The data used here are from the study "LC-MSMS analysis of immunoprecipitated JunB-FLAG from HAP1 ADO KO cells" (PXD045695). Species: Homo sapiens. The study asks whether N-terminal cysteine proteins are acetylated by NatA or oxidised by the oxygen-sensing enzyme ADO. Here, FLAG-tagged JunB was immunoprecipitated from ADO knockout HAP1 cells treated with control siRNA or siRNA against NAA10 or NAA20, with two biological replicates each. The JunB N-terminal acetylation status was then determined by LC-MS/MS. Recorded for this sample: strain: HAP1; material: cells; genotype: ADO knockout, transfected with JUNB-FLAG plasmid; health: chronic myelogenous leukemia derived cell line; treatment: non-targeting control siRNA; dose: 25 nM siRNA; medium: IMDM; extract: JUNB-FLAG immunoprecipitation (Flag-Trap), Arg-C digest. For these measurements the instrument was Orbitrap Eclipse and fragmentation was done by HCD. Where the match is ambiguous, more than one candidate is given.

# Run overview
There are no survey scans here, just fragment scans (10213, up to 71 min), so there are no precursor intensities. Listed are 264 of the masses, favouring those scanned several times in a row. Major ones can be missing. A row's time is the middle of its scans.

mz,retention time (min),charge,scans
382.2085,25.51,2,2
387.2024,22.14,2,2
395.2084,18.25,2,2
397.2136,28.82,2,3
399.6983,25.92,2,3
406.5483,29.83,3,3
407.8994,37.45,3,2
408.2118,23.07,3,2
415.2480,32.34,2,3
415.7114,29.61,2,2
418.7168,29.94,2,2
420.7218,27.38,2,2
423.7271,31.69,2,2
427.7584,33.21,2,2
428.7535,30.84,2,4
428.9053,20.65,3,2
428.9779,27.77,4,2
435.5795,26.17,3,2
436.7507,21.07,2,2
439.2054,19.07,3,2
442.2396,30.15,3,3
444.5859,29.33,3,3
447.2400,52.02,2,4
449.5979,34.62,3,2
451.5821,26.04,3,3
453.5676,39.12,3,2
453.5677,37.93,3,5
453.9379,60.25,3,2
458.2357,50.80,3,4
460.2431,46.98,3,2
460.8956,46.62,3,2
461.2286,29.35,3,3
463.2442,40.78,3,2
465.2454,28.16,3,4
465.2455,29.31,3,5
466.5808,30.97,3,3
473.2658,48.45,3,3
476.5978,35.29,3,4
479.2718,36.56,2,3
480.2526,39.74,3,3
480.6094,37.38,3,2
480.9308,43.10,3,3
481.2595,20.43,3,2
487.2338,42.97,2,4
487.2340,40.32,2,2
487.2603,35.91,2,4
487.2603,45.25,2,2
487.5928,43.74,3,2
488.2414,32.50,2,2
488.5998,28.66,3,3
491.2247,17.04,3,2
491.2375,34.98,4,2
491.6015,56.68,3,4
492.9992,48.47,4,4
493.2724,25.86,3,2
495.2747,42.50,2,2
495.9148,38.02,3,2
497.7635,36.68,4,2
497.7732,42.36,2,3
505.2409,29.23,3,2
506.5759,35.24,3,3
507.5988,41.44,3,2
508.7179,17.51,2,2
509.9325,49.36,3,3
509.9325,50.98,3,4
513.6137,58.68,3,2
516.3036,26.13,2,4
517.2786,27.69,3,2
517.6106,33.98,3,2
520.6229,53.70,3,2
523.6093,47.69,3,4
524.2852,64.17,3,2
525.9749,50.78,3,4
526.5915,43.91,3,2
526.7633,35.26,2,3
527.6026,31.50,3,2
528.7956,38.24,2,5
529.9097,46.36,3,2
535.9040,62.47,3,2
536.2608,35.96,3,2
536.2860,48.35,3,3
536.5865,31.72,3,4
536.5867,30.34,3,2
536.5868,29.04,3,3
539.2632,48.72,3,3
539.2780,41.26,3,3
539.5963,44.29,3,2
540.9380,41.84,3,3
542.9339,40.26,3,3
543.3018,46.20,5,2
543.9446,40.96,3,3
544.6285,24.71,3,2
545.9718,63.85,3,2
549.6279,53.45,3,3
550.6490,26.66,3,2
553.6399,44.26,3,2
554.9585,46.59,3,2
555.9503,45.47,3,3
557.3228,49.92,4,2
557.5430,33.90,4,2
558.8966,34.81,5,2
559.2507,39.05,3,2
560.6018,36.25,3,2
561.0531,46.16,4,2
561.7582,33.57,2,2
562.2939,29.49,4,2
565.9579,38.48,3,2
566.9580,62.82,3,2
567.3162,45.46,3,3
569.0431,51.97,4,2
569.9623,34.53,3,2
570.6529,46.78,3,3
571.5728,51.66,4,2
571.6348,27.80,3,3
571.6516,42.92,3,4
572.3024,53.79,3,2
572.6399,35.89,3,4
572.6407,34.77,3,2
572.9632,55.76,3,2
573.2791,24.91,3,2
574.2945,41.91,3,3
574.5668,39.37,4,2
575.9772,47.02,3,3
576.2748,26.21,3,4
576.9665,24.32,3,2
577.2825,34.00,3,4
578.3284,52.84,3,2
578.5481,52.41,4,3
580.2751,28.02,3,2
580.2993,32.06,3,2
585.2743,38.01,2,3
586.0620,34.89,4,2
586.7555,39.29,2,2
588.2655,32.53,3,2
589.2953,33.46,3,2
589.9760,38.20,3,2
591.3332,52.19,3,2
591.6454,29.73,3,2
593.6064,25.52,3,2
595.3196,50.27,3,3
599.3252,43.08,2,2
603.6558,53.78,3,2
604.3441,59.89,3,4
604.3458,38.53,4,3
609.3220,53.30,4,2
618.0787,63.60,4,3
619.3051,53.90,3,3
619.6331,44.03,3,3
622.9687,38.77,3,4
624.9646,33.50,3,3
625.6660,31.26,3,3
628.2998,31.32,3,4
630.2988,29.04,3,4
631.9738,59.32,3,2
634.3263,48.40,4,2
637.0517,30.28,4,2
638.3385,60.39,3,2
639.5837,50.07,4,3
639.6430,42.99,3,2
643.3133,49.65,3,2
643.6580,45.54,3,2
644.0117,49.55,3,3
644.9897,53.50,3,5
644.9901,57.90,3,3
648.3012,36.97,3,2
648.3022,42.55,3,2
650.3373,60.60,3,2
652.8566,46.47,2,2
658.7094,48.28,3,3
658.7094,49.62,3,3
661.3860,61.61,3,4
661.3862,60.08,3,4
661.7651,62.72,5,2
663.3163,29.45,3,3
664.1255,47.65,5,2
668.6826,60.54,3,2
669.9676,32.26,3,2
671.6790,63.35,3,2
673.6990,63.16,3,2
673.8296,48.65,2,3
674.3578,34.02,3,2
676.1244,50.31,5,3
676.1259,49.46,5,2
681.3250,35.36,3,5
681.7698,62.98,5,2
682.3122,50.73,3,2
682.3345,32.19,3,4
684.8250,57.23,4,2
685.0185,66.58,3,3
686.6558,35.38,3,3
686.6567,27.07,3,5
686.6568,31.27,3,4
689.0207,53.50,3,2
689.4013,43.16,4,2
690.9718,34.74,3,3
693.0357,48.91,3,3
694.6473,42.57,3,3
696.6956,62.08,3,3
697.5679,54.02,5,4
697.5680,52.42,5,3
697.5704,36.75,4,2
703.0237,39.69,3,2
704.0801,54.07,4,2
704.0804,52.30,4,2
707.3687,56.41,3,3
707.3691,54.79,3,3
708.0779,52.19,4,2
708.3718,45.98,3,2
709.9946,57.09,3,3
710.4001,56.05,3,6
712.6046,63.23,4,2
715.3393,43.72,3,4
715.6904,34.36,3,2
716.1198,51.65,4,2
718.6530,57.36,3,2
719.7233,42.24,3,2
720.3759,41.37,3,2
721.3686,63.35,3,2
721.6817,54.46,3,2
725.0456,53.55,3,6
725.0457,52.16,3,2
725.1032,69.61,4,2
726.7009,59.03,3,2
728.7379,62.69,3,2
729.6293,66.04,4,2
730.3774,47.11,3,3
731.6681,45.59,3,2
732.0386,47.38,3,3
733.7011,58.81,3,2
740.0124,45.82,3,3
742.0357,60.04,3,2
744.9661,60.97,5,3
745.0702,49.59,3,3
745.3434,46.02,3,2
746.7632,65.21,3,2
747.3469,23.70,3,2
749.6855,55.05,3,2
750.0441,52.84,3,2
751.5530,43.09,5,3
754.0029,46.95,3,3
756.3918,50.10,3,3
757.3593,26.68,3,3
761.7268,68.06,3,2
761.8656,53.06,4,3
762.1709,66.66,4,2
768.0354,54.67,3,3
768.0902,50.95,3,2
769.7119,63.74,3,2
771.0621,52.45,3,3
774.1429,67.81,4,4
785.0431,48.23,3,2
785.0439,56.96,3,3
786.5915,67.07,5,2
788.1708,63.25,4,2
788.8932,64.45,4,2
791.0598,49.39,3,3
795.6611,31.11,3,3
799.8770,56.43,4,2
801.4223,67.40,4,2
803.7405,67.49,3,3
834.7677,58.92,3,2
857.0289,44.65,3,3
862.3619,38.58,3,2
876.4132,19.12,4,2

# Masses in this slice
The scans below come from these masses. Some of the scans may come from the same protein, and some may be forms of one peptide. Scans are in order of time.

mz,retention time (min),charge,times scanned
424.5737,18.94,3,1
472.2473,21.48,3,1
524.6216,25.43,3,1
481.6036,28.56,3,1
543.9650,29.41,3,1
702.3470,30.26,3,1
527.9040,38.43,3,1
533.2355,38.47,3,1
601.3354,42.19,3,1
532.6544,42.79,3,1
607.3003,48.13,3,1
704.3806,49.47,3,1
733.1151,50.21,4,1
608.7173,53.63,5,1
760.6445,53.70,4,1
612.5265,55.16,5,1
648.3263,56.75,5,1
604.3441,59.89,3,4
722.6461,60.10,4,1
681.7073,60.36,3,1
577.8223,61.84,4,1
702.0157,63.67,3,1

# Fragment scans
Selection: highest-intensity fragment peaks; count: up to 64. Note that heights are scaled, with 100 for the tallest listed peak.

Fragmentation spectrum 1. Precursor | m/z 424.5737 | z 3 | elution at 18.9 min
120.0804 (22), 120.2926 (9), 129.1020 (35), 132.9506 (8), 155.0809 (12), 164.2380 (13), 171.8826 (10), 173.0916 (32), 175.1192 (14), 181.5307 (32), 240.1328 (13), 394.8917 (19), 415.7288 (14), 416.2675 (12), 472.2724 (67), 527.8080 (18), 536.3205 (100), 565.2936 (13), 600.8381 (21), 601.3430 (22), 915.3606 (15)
Peak assignments:
- 175.1192: y(1) +R
- 416.2675: y(3) +LQ
- 415.7288: y(6)^2 +ERE
- 472.2724: y(7)^2 +L
- 536.3205: y(8)^2 +K
- 600.8381: y(9)^2 +E
- 527.8080: y(8)-NH3^2
- 173.0916: a(2)
- 601.3430: y(9)^2 iso1
Interpretation: AEKLERELQR
Probability correct: 0.99
Also possible: nothing close
Source protein: Protein Daple (CCDC88C, Q9P219)

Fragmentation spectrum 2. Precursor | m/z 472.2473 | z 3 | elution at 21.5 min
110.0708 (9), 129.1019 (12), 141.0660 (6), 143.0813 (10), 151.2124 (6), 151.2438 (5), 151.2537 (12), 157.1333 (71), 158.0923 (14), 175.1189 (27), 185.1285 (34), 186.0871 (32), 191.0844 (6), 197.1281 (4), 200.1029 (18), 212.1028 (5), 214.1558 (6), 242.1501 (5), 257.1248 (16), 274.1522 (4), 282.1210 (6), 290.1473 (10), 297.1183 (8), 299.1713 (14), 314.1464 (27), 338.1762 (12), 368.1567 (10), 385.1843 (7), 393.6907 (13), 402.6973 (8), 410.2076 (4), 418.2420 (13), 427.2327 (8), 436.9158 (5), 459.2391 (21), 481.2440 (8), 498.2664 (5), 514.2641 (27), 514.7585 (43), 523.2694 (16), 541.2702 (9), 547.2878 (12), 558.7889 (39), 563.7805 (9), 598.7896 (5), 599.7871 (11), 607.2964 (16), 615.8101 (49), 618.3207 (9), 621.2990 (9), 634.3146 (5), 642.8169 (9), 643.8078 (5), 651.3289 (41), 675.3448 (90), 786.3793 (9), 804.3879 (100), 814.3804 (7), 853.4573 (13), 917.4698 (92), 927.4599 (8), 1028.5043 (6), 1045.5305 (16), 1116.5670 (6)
Peak assignments:
- 175.1189: y(1) +R
- 290.1473: y(2) +D
- 418.2420: y(3) +K
- 547.2878: y(4) +E
- 618.3207: y(5) +A
- 675.3448: y(6) +G
- 338.1762: y(6)^2
- 804.3879: y(7) +E
- 402.6973: y(7)^2
- 917.4698: y(8) +L
- 459.2391: y(8)^2
- 1045.5305: y(9) +Q
- 523.2694: y(9)^2
- 1116.5670: y(10) +A
- 558.7889: y(10)^2
- 615.8101: y(11)^2 +N
- 651.3289: y(12)^2 +A
- 185.1285: b(2) +LA
- 299.1713: b(3) +N
- 498.2664: b(5) +AQ
- 158.0923: y(1)-NH3
- 786.3793: y(7)-H2O
- 393.6907: y(7)-H2O^2
- 1028.5043: y(9)-NH3
- 514.2641: y(9)-H2O^2
- 514.7585: y(9)-NH3^2
- 607.2964: y(11)-NH3^2
- 642.8169: y(12)-NH3^2
- 481.2440: b(5)-NH3
- 157.1333: a(2)
- 186.0871: internal AN
- 200.1029: internal AQ
- 214.1558: internal QL-CO
- 242.1501: internal QL
- 257.1248: internal ANA
- 314.1464: internal NAQ
- 385.1843: internal ANAQ
- 427.2327: internal NAQL
Interpretation: LANAQLEGAEKDR
Probability correct: 0.99
Also possible: nothing close
Source protein: Protein Daple (CCDC88C, Q9P219)

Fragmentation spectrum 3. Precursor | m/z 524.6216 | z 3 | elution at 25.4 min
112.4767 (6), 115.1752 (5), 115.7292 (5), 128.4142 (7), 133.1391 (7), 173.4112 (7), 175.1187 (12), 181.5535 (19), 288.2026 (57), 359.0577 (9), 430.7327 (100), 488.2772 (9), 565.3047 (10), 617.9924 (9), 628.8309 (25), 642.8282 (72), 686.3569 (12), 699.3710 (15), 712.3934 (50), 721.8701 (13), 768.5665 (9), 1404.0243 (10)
Peak assignments:
- 175.1187: y(1) +R
- 288.2026: y(2) +L
- 488.2772: y(4) +AE
- 430.7327: y(7)^2 +SRE
- 712.3934: b(6)
- 642.8282: b(11)^2
- 699.3710: b(12)^2 +L
Interpretation: LARELESREAELR
Probability correct: 0.90
Also possible: nothing close
Source protein: MICOS complex subunit MIC25 (CHCHD6, Q9BRQ6)

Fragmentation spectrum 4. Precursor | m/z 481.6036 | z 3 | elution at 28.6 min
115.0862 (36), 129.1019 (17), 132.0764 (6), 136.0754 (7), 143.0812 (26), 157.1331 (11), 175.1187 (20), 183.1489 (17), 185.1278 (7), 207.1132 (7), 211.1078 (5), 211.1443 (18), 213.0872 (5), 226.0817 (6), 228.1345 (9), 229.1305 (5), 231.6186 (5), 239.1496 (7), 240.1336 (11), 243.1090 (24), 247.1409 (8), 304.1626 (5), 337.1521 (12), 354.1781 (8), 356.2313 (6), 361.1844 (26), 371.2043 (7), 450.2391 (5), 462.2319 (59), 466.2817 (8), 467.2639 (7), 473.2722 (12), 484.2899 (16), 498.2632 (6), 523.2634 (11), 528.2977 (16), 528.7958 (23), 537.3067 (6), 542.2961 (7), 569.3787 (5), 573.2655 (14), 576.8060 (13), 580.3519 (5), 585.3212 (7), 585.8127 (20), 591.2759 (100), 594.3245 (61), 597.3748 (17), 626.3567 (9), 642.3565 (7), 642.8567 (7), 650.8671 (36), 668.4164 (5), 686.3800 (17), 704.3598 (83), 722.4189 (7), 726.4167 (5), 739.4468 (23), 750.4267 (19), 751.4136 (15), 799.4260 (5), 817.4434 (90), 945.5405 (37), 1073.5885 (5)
Peak assignments:
- 175.1187: y(1) +R
- 304.1626: y(2) +E
- 361.1844: y(3) +G
- 462.2319: y(4) +T
- 231.6186: y(4)^2
- 591.2759: y(5) +E
- 704.3598: y(6) +I
- 817.4434: y(7) +L
- 945.5405: y(8) +K
- 473.2722: y(8)^2
- 1073.5885: y(9) +Q
- 537.3067: y(9)^2
- 594.3245: y(10)^2 +N
- 650.8671: y(11)^2 +I
- 686.3800: y(12)^2 +A
- 143.0812: b(2) +AA
- 498.2632: b(5) +INQ
- 626.3567: b(6) +K
- 739.4468: b(7) +L
- 573.2655: y(5)-H2O
- 799.4260: y(7)-H2O
- 528.2977: y(9)-H2O^2
- 528.7958: y(9)-NH3^2
- 585.3212: y(10)-H2O^2
- 585.8127: y(10)-NH3^2
- 642.3565: y(11)-NH3^2
- 722.4189: b(7)-NH3
- 115.0862: a(2)
- 157.1331: internal AI-CO
- 185.1278: internal AI
- 228.1345: internal IN
- 243.1090: internal NQ
- 371.2043: internal NQK
- 484.2899: internal INQK
- 642.8567: y(11)-NH3^2 iso1
Interpretation: AAINQKLIETGER
Probability correct: 0.99
Also possible: nothing close
Source protein: Transcription and mRNA export factor ENY2 (ENY2, Q9NPA8)

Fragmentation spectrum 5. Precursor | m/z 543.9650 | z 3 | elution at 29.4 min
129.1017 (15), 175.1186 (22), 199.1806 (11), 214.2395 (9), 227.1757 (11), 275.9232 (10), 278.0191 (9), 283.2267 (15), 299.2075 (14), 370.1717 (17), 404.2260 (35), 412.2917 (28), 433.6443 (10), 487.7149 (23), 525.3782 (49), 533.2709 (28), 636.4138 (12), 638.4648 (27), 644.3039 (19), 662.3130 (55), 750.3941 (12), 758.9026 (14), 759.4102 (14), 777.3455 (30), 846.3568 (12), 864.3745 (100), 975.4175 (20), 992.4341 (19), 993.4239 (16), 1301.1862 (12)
Peak assignments:
- 175.1186: y(1) +R
- 404.2260: y(3) +TQ
- 533.2709: y(4) +E
- 662.3130: y(5) +E
- 777.3455: y(6) +D
- 864.3745: y(7) +S
- 992.4341: y(8) +Q
- 758.9026: y(13)^2
- 299.2075: b(3) +IGK
- 412.2917: b(4) +I
- 525.3782: b(5) +L
- 638.4648: b(6) +I
- 644.3039: y(5)-H2O
- 846.3568: y(7)-H2O
- 975.4175: y(8)-NH3
- 487.7149: y(8)-H2O^2
- 750.3941: y(13)-NH3^2
- 199.1806: internal IL-CO
- 227.1757: internal IL
- 759.4102: y(13)^2 iso1
Interpretation: IGKILIQSDEETQR
Probability correct: 0.99
Also possible: nothing close
Source protein: Uracil phosphoribosyltransferase homolog (UPRT, Q96BW1)

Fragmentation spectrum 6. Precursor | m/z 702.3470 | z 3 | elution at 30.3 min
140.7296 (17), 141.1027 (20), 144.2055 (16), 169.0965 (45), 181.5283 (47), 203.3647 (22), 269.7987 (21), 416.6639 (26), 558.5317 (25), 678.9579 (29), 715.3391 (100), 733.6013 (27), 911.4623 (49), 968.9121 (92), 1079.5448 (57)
Peak assignments:
- 715.3391: y(7)
- 911.4623: y(9) +PV
- 1079.5448: y(11) +PA
Interpretation: SSGAAPAPASASAPAPVPGGEAER
Probability correct: 0.60
Also possible: nothing close
Source protein: Spastin (SPAST, Q9UBP0), if the peptide is right

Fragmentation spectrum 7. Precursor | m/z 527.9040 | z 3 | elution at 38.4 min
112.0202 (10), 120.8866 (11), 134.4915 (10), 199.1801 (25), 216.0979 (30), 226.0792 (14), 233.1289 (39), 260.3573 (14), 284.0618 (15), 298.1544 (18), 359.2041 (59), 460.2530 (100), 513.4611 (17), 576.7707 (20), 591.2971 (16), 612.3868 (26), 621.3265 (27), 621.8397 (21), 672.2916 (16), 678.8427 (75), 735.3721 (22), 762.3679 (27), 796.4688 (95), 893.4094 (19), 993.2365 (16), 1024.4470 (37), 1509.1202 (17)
Peak assignments:
- 359.2041: y(3) +SPR
- 460.2530: y(4) +T
- 591.2971: y(5) +M
- 762.3679: y(7) +GN
- 893.4094: y(8) +M
- 1024.4470: y(9) +M
- 576.7707: y(10)^2 +K
- 226.0792: b(2)-H2O
- 672.2916: b(5)-NH3
- 216.0979: a(2)
Interpretation: NEWKMMGNMTSPR
Probability correct: 0.99
Also possible: nothing close
Source protein: Influenza virus NS1A-binding protein (IVNS1ABP, Q9Y6Y0)

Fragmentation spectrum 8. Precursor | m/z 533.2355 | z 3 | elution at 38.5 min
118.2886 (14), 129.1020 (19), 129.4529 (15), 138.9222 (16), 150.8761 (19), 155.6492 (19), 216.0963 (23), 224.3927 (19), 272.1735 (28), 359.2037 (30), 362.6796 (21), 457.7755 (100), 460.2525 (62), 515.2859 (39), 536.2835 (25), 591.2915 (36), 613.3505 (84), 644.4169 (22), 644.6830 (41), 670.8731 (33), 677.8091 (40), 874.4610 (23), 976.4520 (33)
Peak assignments:
- 272.1735: y(2) +PR
- 359.2037: y(3) +S
- 460.2525: y(4) +T
- 591.2915: y(5) +M
- 677.8091: y(11)^2
- 216.0963: a(2)
Interpretation: NEWKMM(ox)GNMTSPR
Probability correct: 0.45
Also possible: NEWKM(ox)MGNMTSPR (prob. 0.40)
Source protein: Influenza virus NS1A-binding protein (IVNS1ABP, Q9Y6Y0)

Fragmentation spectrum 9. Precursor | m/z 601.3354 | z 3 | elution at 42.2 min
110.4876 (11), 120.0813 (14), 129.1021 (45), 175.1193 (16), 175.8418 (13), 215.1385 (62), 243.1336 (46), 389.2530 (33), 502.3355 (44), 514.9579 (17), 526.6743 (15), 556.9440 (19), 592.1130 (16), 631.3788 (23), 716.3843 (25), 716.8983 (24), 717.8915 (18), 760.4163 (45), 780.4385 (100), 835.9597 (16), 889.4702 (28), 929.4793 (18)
Peak assignments:
- 175.1193: y(1) +R
- 389.2530: y(3) +TL
- 502.3355: y(4) +I
- 631.3788: y(5) +E
- 760.4163: y(6) +E
- 889.4702: y(7) +E
- 716.3843: y(12)^2
- 780.4385: y(13)^2 +K
- 243.1336: b(2) +LE
- 835.9597: y(14)-H2O^2
- 215.1385: a(2)
Interpretation: LEKTAKELEEEITLR
Probability correct: 0.99
Also possible: nothing close
Source protein: Rho-associated protein kinase 2 (ROCK2, O75116)

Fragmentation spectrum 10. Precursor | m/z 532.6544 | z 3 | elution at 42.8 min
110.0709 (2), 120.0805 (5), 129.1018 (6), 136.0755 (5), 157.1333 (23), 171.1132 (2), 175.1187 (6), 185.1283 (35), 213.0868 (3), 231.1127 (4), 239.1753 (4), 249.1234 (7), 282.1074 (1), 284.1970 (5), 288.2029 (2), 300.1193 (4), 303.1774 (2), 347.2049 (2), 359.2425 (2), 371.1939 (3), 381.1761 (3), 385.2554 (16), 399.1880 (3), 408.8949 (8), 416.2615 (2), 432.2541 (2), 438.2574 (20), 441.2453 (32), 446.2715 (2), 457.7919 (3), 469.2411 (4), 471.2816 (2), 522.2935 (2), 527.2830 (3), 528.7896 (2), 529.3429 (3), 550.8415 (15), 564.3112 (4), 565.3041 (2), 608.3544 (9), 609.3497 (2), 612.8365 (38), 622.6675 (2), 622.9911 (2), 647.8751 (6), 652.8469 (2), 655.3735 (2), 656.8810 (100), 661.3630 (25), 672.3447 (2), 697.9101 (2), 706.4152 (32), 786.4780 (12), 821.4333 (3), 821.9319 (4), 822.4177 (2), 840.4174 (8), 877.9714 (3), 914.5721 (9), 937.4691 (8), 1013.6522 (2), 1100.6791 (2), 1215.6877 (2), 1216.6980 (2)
Peak assignments:
- 175.1187: y(1) +R
- 303.1774: y(2) +Q
- 416.2615: y(3) +L
- 529.3429: y(4) +L
- 786.4780: y(6) +KE
- 914.5721: y(7) +K
- 457.7919: y(7)^2
- 1013.6522: y(8) +V
- 1100.6791: y(9) +S
- 550.8415: y(9)^2
- 1215.6877: y(10) +D
- 608.3544: y(10)^2
- 656.8810: y(11)^2 +P
- 438.2574: y(11)^3
- 706.4152: y(12)^2 +V
- 471.2816: y(12)^3
- 185.1283: b(2) +AL
- 284.1970: b(3) +V
- 647.8751: y(11)-H2O^2
- 697.9101: y(12)-NH3^2
- 565.3041: b(6)-H2O
- 157.1333: a(2)
- 213.0868: internal PD
- 282.1074: internal PDS-H2O
- 300.1193: internal PDS
- 399.1880: internal VPDS
- 527.2830: internal PDSVK
- 655.3735: internal PDSVKK
- 1216.6980: y(10) iso1
Interpretation: ALVPDSVKKELLQR
Probability correct: 0.99
Also possible: nothing close
Source protein: Transcription and mRNA export factor ENY2 (ENY2, Q9NPA8)

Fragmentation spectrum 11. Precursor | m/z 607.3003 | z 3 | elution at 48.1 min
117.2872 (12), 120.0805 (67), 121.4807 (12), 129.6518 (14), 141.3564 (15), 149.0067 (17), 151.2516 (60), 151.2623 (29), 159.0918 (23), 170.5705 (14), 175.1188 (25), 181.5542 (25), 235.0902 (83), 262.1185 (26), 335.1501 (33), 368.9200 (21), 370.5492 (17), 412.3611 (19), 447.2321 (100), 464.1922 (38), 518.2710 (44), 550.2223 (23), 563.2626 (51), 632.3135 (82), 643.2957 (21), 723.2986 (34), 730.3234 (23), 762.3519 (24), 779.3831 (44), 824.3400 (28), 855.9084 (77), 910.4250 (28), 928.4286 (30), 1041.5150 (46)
Peak assignments:
- 175.1188: y(1) +R
- 447.2321: y(4) +GTN
- 518.2710: y(5) +A
- 632.3135: y(6) +N
- 779.3831: y(7) +F
- 643.2957: b(5)
- 730.3234: b(6) +S
- 928.4286: b(8) +PT
- 1041.5150: b(9) +L
- 762.3519: y(7)-NH3
- 910.4250: b(8)-H2O
- 262.1185: internal FN
- 120.0805: imm. F
- 159.0918: imm. W
Interpretation: WFTHASPTLFNAGTNR
Probability correct: 0.99
Also possible: nothing close
Source protein: Ribonucleoside-diphosphate reductase large subunit (RRM1, P23921)

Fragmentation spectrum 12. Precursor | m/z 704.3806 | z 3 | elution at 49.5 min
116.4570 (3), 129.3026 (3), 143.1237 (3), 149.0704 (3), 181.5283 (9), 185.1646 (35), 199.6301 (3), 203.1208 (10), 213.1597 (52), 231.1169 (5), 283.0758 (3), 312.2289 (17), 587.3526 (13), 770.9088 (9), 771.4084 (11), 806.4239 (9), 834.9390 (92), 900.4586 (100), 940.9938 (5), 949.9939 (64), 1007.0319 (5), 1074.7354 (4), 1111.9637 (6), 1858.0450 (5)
Peak assignments:
- 587.3526: y(5)
- 770.9088: y(13)^2
- 806.4239: y(14)^2 +A
- 834.9390: y(15)^2 +G
- 900.4586: y(16)^2 +M
- 949.9939: y(17)^2 +V
- 213.1597: b(2) +VL
- 312.2289: b(3) +V
- 940.9938: y(17)-H2O^2
- 185.1646: a(2)
- 203.1208: internal VM-CO
- 231.1169: internal VM
- 771.4084: y(13)^2 iso1
Interpretation: VLVMGATNRPQELDEAVLR
Probability correct: 0.90
Also possible: nothing close
Source protein: Spastin (SPAST, Q9UBP0)

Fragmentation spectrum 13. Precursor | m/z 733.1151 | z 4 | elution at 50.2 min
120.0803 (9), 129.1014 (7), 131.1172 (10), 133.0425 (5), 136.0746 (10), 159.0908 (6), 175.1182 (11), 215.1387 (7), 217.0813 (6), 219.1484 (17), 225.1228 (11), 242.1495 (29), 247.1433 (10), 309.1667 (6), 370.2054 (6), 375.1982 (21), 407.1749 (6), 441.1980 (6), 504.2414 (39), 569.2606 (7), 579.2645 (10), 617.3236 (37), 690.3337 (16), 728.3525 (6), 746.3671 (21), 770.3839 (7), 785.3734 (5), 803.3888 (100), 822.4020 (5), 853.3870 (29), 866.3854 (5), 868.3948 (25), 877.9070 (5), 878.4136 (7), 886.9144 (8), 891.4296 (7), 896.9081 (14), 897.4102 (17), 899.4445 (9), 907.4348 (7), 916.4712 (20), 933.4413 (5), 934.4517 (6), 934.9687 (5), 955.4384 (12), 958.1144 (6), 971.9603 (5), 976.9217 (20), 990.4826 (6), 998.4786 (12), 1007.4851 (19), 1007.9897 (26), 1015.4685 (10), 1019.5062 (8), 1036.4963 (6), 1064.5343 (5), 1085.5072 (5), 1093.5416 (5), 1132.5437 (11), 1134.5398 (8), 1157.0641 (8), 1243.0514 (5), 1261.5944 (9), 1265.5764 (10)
Peak assignments:
- 175.1182: y(1) +R
- 375.1982: y(3) +AE
- 504.2414: y(4) +E
- 617.3236: y(5) +L
- 309.1667: y(5)^2
- 746.3671: y(6) +E
- 803.3888: y(7) +G
- 916.4712: y(8) +L
- 1132.5437: y(10) +SE
- 1261.5944: y(11) +E
- 242.1495: b(2) +LQ
- 370.2054: b(3) +Q
- 899.4445: b(16)^2
- 1007.4851: b(18)^2 +SE
- 1157.0641: b(21)^2 +LGE
- 728.3525: y(6)-H2O
- 785.3734: y(7)-H2O
- 225.1228: b(2)-NH3
- 934.4517: b(17)-NH3^2
- 998.4786: b(18)-H2O^2
- 215.1387: internal TL
- 217.0813: internal ES
- 1007.9897: b(18)^2 iso1
Interpretation: LQQSLESSSHKTQTLESELGELEAER
Probability correct: 0.90
Also possible: nothing close
Source protein: Protein Daple (CCDC88C, Q9P219)

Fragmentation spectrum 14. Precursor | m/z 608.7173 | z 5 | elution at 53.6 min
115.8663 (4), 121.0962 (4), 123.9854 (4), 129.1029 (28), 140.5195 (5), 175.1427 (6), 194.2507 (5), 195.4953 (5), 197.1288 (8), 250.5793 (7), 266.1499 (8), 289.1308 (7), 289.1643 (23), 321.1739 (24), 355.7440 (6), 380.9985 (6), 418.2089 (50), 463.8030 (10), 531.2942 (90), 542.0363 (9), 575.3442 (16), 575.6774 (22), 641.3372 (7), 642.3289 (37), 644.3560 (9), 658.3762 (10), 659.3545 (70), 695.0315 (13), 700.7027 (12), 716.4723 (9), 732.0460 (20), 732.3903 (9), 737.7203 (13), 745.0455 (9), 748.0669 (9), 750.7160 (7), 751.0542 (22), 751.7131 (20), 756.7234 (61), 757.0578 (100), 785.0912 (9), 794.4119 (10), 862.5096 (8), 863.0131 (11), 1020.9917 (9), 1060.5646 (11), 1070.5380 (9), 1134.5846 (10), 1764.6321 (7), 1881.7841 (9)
Peak assignments:
- 289.1643: y(2) +NR
- 418.2089: y(3) +E
- 531.2942: y(4) +L
- 266.1499: y(4)^2
- 659.3545: y(5) +Q
- 658.3762: b(6)
- 1060.5646: b(10)
- 695.0315: b(19)^3
- 737.7203: b(20)^3 +Q
- 1134.5846: b(21)^2 +G
- 756.7234: b(21)^3
- 794.4119: b(22)^3 +L
- 641.3372: y(5)-H2O
- 642.3289: y(5)-NH3
- 321.1739: y(5)-H2O^2
- 757.0578: b(21)^3 iso1
Interpretation: KVTSLETATEKVEALEHESQGLQLENR
Probability correct: 0.90
Also possible: nothing close
Source protein: Protein Daple (CCDC88C, Q9P219)

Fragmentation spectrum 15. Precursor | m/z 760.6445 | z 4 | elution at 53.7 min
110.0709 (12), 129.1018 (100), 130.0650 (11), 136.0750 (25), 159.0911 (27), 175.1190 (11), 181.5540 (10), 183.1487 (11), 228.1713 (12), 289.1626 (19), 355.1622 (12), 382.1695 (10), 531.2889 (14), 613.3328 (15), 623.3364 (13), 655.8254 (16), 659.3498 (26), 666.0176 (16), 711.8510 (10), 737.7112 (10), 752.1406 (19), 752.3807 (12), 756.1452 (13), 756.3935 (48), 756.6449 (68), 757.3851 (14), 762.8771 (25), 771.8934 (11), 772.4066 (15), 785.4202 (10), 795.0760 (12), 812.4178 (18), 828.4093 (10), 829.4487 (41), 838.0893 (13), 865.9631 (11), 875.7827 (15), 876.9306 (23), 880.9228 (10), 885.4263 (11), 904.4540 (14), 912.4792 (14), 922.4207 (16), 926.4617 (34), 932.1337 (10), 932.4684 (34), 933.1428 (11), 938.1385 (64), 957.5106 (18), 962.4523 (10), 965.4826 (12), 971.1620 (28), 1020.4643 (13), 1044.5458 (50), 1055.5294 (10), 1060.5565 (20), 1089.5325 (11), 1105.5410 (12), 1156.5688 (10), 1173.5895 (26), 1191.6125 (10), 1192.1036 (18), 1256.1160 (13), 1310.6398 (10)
Same neutral mass as scan 14, in a different charge state and at about the same time. The peaks in common include that scan's b(10), b(20)^3, y(2), y(4) and y(5).
Peak assignments:
- 175.1190: y(1) +R
- 289.1626: y(2) +N
- 531.2889: y(4) +LE
- 659.3498: y(5) +Q
- 829.4487: y(7) +GL
- 957.5106: y(8) +Q
- 1044.5458: y(9) +S
- 1173.5895: y(10) +E
- 1310.6398: y(11) +H
- 655.8254: y(11)^2
- 812.4178: y(14)^2 +ALE
- 876.9306: y(15)^2 +E
- 926.4617: y(16)^2 +V
- 1191.6125: y(21)^2
- 1256.1160: y(22)^2 +E
- 904.4540: y(24)^3 +SL
- 938.1385: y(25)^3 +T
- 971.1620: y(26)^3 +V
- 228.1713: b(2) +KV
- 1060.5565: b(10)
- 666.0176: b(18)^3
- 737.7112: b(20)^3 +SQ
- 1156.5688: y(10)-NH3
- 756.1452: parent-H2O^4
- 756.3935: parent-NH3^4
- 110.0709: imm. H
- 756.6449: parent-NH3^4 iso1
Interpretation: KVTSLETATEKVEALEHESQGLQLENR
Probability correct: 0.99
Also possible: nothing close
Source protein: Protein Daple (CCDC88C, Q9P219)

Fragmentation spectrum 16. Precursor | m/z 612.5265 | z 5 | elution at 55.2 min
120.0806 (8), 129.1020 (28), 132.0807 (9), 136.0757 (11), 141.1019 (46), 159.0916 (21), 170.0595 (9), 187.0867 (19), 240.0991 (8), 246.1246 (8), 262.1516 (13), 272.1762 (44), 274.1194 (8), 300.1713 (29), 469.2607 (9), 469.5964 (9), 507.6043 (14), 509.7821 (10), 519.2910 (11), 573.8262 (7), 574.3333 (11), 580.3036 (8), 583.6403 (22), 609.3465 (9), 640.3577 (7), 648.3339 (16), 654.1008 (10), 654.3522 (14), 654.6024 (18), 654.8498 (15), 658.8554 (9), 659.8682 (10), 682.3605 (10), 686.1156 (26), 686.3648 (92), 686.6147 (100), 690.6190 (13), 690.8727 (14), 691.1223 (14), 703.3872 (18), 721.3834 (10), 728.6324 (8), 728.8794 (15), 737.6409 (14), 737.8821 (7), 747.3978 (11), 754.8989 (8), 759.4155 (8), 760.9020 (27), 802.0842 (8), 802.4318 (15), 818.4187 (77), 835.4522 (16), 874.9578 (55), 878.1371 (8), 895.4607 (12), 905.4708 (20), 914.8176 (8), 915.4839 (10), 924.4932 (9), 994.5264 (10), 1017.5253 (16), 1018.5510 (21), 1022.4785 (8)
Peak assignments:
- 262.1516: y(2) +SR
- 519.2910: y(4) +KE
- 648.3339: y(5) +E
- 747.3978: y(6) +V
- 905.4708: y(8) +SA
- 1018.5510: y(9) +L
- 509.7821: y(9)^2
- 573.8262: y(10)^2 +K
- 609.3465: y(11)^2 +A
- 659.8682: y(12)^2 +T
- 703.3872: y(13)^2 +S
- 469.2607: y(13)^3
- 760.9020: y(14)^2 +D
- 507.6043: y(14)^3
- 818.4187: y(15)^2 +D
- 874.9578: y(16)^2 +L
- 583.6403: y(16)^3
- 924.4932: y(17)^2 +V
- 1017.5253: y(19)^2 +DA
- 721.3834: y(20)^3 +K
- 802.0842: y(22)^3 +EL
- 300.1713: b(2) +LW
- 915.4839: y(17)-H2O^2
- 272.1762: a(2)
- 159.0916: imm. W
- 469.5964: y(13)^3 iso1
Interpretation: LWQQVELKDAVLDDSTAKLSAVEKESR
Probability correct: 0.99
Also possible: nothing close
Source protein: Protein Daple (CCDC88C, Q9P219)

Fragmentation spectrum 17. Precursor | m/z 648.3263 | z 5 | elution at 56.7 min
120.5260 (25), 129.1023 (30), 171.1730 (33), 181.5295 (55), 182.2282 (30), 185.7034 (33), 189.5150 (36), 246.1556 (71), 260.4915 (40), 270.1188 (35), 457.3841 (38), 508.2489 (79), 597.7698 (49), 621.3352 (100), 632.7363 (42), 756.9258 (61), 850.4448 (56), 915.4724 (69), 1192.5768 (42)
Peak assignments:
- 246.1556: y(2) +AR
- 508.2489: y(4) +FD
- 621.3352: y(5) +I
- 756.9258: y(13)^2
- 915.4724: y(16)^2 +MDA
- 597.7698: b(9)^2
Interpretation: C(cam)KEDEKYLQTIMDANAQSHKLIIFDAR
Probability correct: 0.60
Also possible: nothing close
Source protein: Phosphatidylinositol-3-phosphate phosphatase MTMR1 (MTMR1, Q13613), if the peptide is right

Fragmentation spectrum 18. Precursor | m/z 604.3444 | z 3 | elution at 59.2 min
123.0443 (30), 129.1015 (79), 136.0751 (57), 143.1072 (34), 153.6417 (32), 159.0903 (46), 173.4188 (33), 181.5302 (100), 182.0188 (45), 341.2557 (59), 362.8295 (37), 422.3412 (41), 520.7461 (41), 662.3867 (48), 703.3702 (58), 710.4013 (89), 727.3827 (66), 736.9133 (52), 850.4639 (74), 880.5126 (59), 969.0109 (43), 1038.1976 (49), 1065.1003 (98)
Peak assignments: no ion series assigned
Interpretation: unidentified

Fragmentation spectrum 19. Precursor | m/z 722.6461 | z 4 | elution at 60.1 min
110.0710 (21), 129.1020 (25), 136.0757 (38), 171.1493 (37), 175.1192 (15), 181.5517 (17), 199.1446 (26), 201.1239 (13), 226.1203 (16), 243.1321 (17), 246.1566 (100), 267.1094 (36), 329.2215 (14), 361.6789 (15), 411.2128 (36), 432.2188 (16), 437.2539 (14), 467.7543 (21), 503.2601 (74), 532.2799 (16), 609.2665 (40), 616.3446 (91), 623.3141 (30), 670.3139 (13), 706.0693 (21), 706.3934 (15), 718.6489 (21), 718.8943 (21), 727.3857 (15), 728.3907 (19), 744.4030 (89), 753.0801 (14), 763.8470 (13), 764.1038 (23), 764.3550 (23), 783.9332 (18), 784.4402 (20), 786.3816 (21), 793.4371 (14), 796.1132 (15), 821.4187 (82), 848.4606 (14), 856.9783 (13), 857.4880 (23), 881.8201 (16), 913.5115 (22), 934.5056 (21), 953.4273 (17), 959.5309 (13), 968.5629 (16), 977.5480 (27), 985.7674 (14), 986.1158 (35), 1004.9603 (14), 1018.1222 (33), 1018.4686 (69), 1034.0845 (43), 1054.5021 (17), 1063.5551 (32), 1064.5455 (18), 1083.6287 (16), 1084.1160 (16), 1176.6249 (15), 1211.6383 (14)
Peak assignments:
- 175.1192: y(1) +R
- 246.1566: y(2) +A
- 432.2188: y(4) +AD
- 503.2601: y(5) +A
- 616.3446: y(6) +L
- 744.4030: y(7) +Q
- 857.4880: y(8) +I
- 977.5480: y(17)^2
- 1034.0845: y(18)^2 +L
- 1083.6287: y(19)^2 +V
- 267.1094: b(2) +HE
- 609.2665: b(5) +VDQ
- 361.6789: b(6)^2 +L
- 821.4187: b(7) +V
- 411.2128: b(7)^2
- 934.5056: b(8) +L
- 467.7543: b(8)^2
- 1063.5551: b(9) +E
- 532.2799: b(9)^2
- 1176.6249: b(10) +L
- 727.3857: y(7)-NH3
- 783.9332: y(14)-NH3^2
- 110.0710: imm. H
- 784.4402: y(14)-NH3^2 iso1
Interpretation: HEVDQLVLELQKVKQENIQLAADAR
Probability correct: 0.99
Also possible: nothing close
Source protein: Protein Daple (CCDC88C, Q9P219)

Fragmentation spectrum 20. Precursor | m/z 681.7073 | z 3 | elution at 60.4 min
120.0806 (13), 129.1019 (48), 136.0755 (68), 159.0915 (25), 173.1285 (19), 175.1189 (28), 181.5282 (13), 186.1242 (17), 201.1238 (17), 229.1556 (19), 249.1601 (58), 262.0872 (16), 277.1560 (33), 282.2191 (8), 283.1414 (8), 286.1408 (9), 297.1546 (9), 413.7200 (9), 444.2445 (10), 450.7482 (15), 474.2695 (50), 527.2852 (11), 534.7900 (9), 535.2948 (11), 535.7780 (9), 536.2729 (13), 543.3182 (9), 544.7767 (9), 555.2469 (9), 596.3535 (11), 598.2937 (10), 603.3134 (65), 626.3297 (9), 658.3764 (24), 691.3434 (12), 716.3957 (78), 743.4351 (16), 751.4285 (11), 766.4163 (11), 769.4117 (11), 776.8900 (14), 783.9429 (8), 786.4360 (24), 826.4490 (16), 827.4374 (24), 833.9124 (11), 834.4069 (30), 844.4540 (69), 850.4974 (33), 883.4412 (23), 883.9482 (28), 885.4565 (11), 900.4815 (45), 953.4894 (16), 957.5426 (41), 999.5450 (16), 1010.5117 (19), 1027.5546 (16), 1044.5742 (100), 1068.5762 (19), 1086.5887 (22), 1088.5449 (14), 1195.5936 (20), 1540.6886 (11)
Peak assignments:
- 175.1189: y(1) +R
- 474.2695: y(4) +GLE
- 603.3134: y(5) +E
- 716.3957: y(6) +L
- 844.4540: y(7) +Q
- 957.5426: y(8) +L
- 1044.5742: y(9) +S
- 444.2445: b(4)
- 658.3764: b(6) +TL
- 786.4360: b(7) +Q
- 900.4815: b(8) +N
- 450.7482: b(8)^2
- 999.5450: b(9) +V
- 1086.5887: b(10) +S
- 826.4490: y(7)-H2O
- 827.4374: y(7)-NH3
- 413.7200: y(7)-H2O^2
- 1027.5546: y(9)-NH3
- 527.2852: b(5)-H2O
- 769.4117: b(7)-NH3
- 883.4412: b(8)-NH3
- 1068.5762: b(10)-H2O
- 534.7900: b(10)-H2O^2
- 173.1285: internal SL-CO
- 201.1238: internal SL
- 535.2948: b(10)-H2O^2 iso1
Interpretation: KSLDTLQNVSLQLEGLER
Probability correct: 0.99
Also possible: nothing close
Source protein: Protein Daple (CCDC88C, Q9P219)

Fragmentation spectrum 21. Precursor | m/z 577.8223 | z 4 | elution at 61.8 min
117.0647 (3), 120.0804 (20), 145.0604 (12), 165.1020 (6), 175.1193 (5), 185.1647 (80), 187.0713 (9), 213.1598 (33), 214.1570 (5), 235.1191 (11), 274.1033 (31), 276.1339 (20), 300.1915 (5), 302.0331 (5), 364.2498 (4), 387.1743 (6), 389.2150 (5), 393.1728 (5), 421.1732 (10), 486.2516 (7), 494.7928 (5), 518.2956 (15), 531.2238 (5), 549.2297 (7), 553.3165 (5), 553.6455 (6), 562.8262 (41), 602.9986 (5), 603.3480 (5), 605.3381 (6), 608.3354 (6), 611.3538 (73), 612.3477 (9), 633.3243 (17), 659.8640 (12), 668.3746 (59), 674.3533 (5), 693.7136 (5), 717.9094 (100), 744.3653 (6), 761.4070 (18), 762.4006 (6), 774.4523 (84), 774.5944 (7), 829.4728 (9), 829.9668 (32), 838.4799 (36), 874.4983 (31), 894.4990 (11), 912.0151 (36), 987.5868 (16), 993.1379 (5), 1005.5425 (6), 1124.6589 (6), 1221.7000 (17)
Peak assignments:
- 175.1193: y(1) +R
- 518.2956: y(4) +LTE
- 874.4983: y(7) +LKD
- 987.5868: y(8) +L
- 1124.6589: y(9) +H
- 562.8262: y(9)^2
- 1221.7000: y(10) +P
- 611.3538: y(10)^2
- 668.3746: y(11)^2 +N
- 717.9094: y(12)^2 +V
- 774.4523: y(13)^2 +I
- 912.0151: y(15)^2 +FQ
- 213.1598: b(2) +VL
- 300.1915: b(3) +S
- 486.2516: b(5) +GE
- 633.3243: b(6) +F
- 838.4799: b(15)^2
- 659.8640: y(11)-NH3^2
- 744.3653: b(7)-NH3
- 829.4728: b(15)-H2O^2
- 829.9668: b(15)-NH3^2
- 185.1647: a(2)
- 117.0647: internal SG-CO
- 145.0604: internal SG
- 187.0713: internal GE
- 235.1191: internal PH
- 274.1033: internal SGE
- 276.1339: internal FQ
- 421.1732: internal SGEF
- 120.0804: imm. F
Interpretation: VLSGEFQIVNPHLLKDLTER
Probability correct: 0.99
Also possible: nothing close
Source protein: Ribonucleoside-diphosphate reductase large subunit (RRM1, P23921)

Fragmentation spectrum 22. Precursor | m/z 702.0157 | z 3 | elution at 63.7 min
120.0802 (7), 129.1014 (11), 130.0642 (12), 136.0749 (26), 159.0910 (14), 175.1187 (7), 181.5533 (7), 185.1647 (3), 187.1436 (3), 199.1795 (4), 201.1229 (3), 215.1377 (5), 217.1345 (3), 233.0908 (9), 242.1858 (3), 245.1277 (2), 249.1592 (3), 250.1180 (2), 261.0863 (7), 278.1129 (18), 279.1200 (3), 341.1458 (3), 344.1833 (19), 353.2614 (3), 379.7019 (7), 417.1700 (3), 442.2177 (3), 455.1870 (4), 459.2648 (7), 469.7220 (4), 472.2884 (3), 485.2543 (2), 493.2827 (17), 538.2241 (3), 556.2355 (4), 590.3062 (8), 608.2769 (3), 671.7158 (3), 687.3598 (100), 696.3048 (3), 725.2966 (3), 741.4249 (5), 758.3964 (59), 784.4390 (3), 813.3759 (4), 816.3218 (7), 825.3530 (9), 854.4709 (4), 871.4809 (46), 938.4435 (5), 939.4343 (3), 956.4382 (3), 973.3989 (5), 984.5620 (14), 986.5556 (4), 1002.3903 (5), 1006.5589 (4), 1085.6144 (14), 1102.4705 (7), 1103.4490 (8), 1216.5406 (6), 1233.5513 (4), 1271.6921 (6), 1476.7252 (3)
Peak assignments:
- 175.1187: y(1) +R
- 459.2648: y(4) +NVA
- 590.3062: y(5) +M
- 687.3598: y(6) +P
- 344.1833: y(6)^2
- 758.3964: y(7) +A
- 379.7019: y(7)^2
- 871.4809: y(8) +I
- 984.5620: y(9) +L
- 1085.6144: y(10) +T
- 1271.6921: y(11) +W
- 278.1129: b(2) +YN
- 1233.5513: b(10)
- 261.0863: b(2)-NH3
- 816.3218: b(7)-NH3
- 1002.3903: b(8)-NH3
- 1103.4490: b(9)-NH3
- 250.1180: a(2)
- 187.1436: internal TL-CO
- 215.1377: internal TL
- 341.1458: internal NPE
- 455.1870: internal NPEN
- 556.2355: internal PENNT
- 136.0749: imm. Y
- 159.0910: imm. W
Interpretation: YNPENNTWTLIAPMNVAR
Probability correct: 0.99
Also possible: nothing close
Source protein: Influenza virus NS1A-binding protein (IVNS1ABP, Q9Y6Y0)

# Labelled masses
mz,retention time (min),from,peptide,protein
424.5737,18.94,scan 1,AEKLERELQR,CCDC88C
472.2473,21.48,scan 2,LANAQLEGAEKDR,CCDC88C
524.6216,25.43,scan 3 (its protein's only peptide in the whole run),LARELESREAELR,CHCHD6 (rests on one peptide)
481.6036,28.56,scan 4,AAINQKLIETGER,ENY2
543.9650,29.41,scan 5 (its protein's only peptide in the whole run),IGKILIQSDEETQR,UPRT (rests on one peptide)
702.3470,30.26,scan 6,SSGAAPAPASASAPAPVPGGEAER (uncertain),"SPAST, if the peptide is right"
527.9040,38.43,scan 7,NEWKMMGNMTSPR,IVNS1ABP
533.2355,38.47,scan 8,NEWKMM(ox)GNMTSPR (site uncertain),IVNS1ABP
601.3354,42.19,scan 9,LEKTAKELEEEITLR,ROCK2
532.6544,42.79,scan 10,ALVPDSVKKELLQR,ENY2
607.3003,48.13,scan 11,WFTHASPTLFNAGTNR,RRM1
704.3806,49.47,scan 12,VLVMGATNRPQELDEAVLR,SPAST
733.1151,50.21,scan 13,LQQSLESSSHKTQTLESELGELEAER,CCDC88C
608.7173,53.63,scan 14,KVTSLETATEKVEALEHESQGLQLENR,CCDC88C
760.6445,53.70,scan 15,KVTSLETATEKVEALEHESQGLQLENR,CCDC88C
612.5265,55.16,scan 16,LWQQVELKDAVLDDSTAKLSAVEKESR,CCDC88C
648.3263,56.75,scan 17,C(cam)KEDEKYLQTIMDANAQSHKLIIFDAR (uncertain),"MTMR1, if the peptide is right"
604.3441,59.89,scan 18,not assigned,-
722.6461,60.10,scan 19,HEVDQLVLELQKVKQENIQLAADAR,CCDC88C
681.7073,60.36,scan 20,KSLDTLQNVSLQLEGLER,CCDC88C
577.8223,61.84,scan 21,VLSGEFQIVNPHLLKDLTER,RRM1
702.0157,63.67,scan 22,YNPENNTWTLIAPMNVAR,IVNS1ABP

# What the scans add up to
- Scans 1, 2, 13, 14, 15, 16, 19 and 20: 7 peptides of Protein Daple (CCDC88C, Q9P219). These scans cover residues 282-306, 630-639, 650-676, 680-697, 771-796, 808-820 and 844-870 of its 2028 residues.
- Scans 4 and 10: 2 peptides of Transcription and mRNA export factor ENY2 (ENY2, Q9NPA8). These scans cover residues 14-26 and 77-90 of its 101 residues.
- Scans 7, 8 and 22: 2 peptides of Influenza virus NS1A-binding protein (IVNS1ABP, Q9Y6Y0). These scans cover residues 532-549 and 584-596 of its 642 residues.
- Scans 11 and 21: 2 peptides of Ribonucleoside-diphosphate reductase large subunit (RRM1, P23921). These scans cover residues 197-212 and 629-648 of its 792 residues.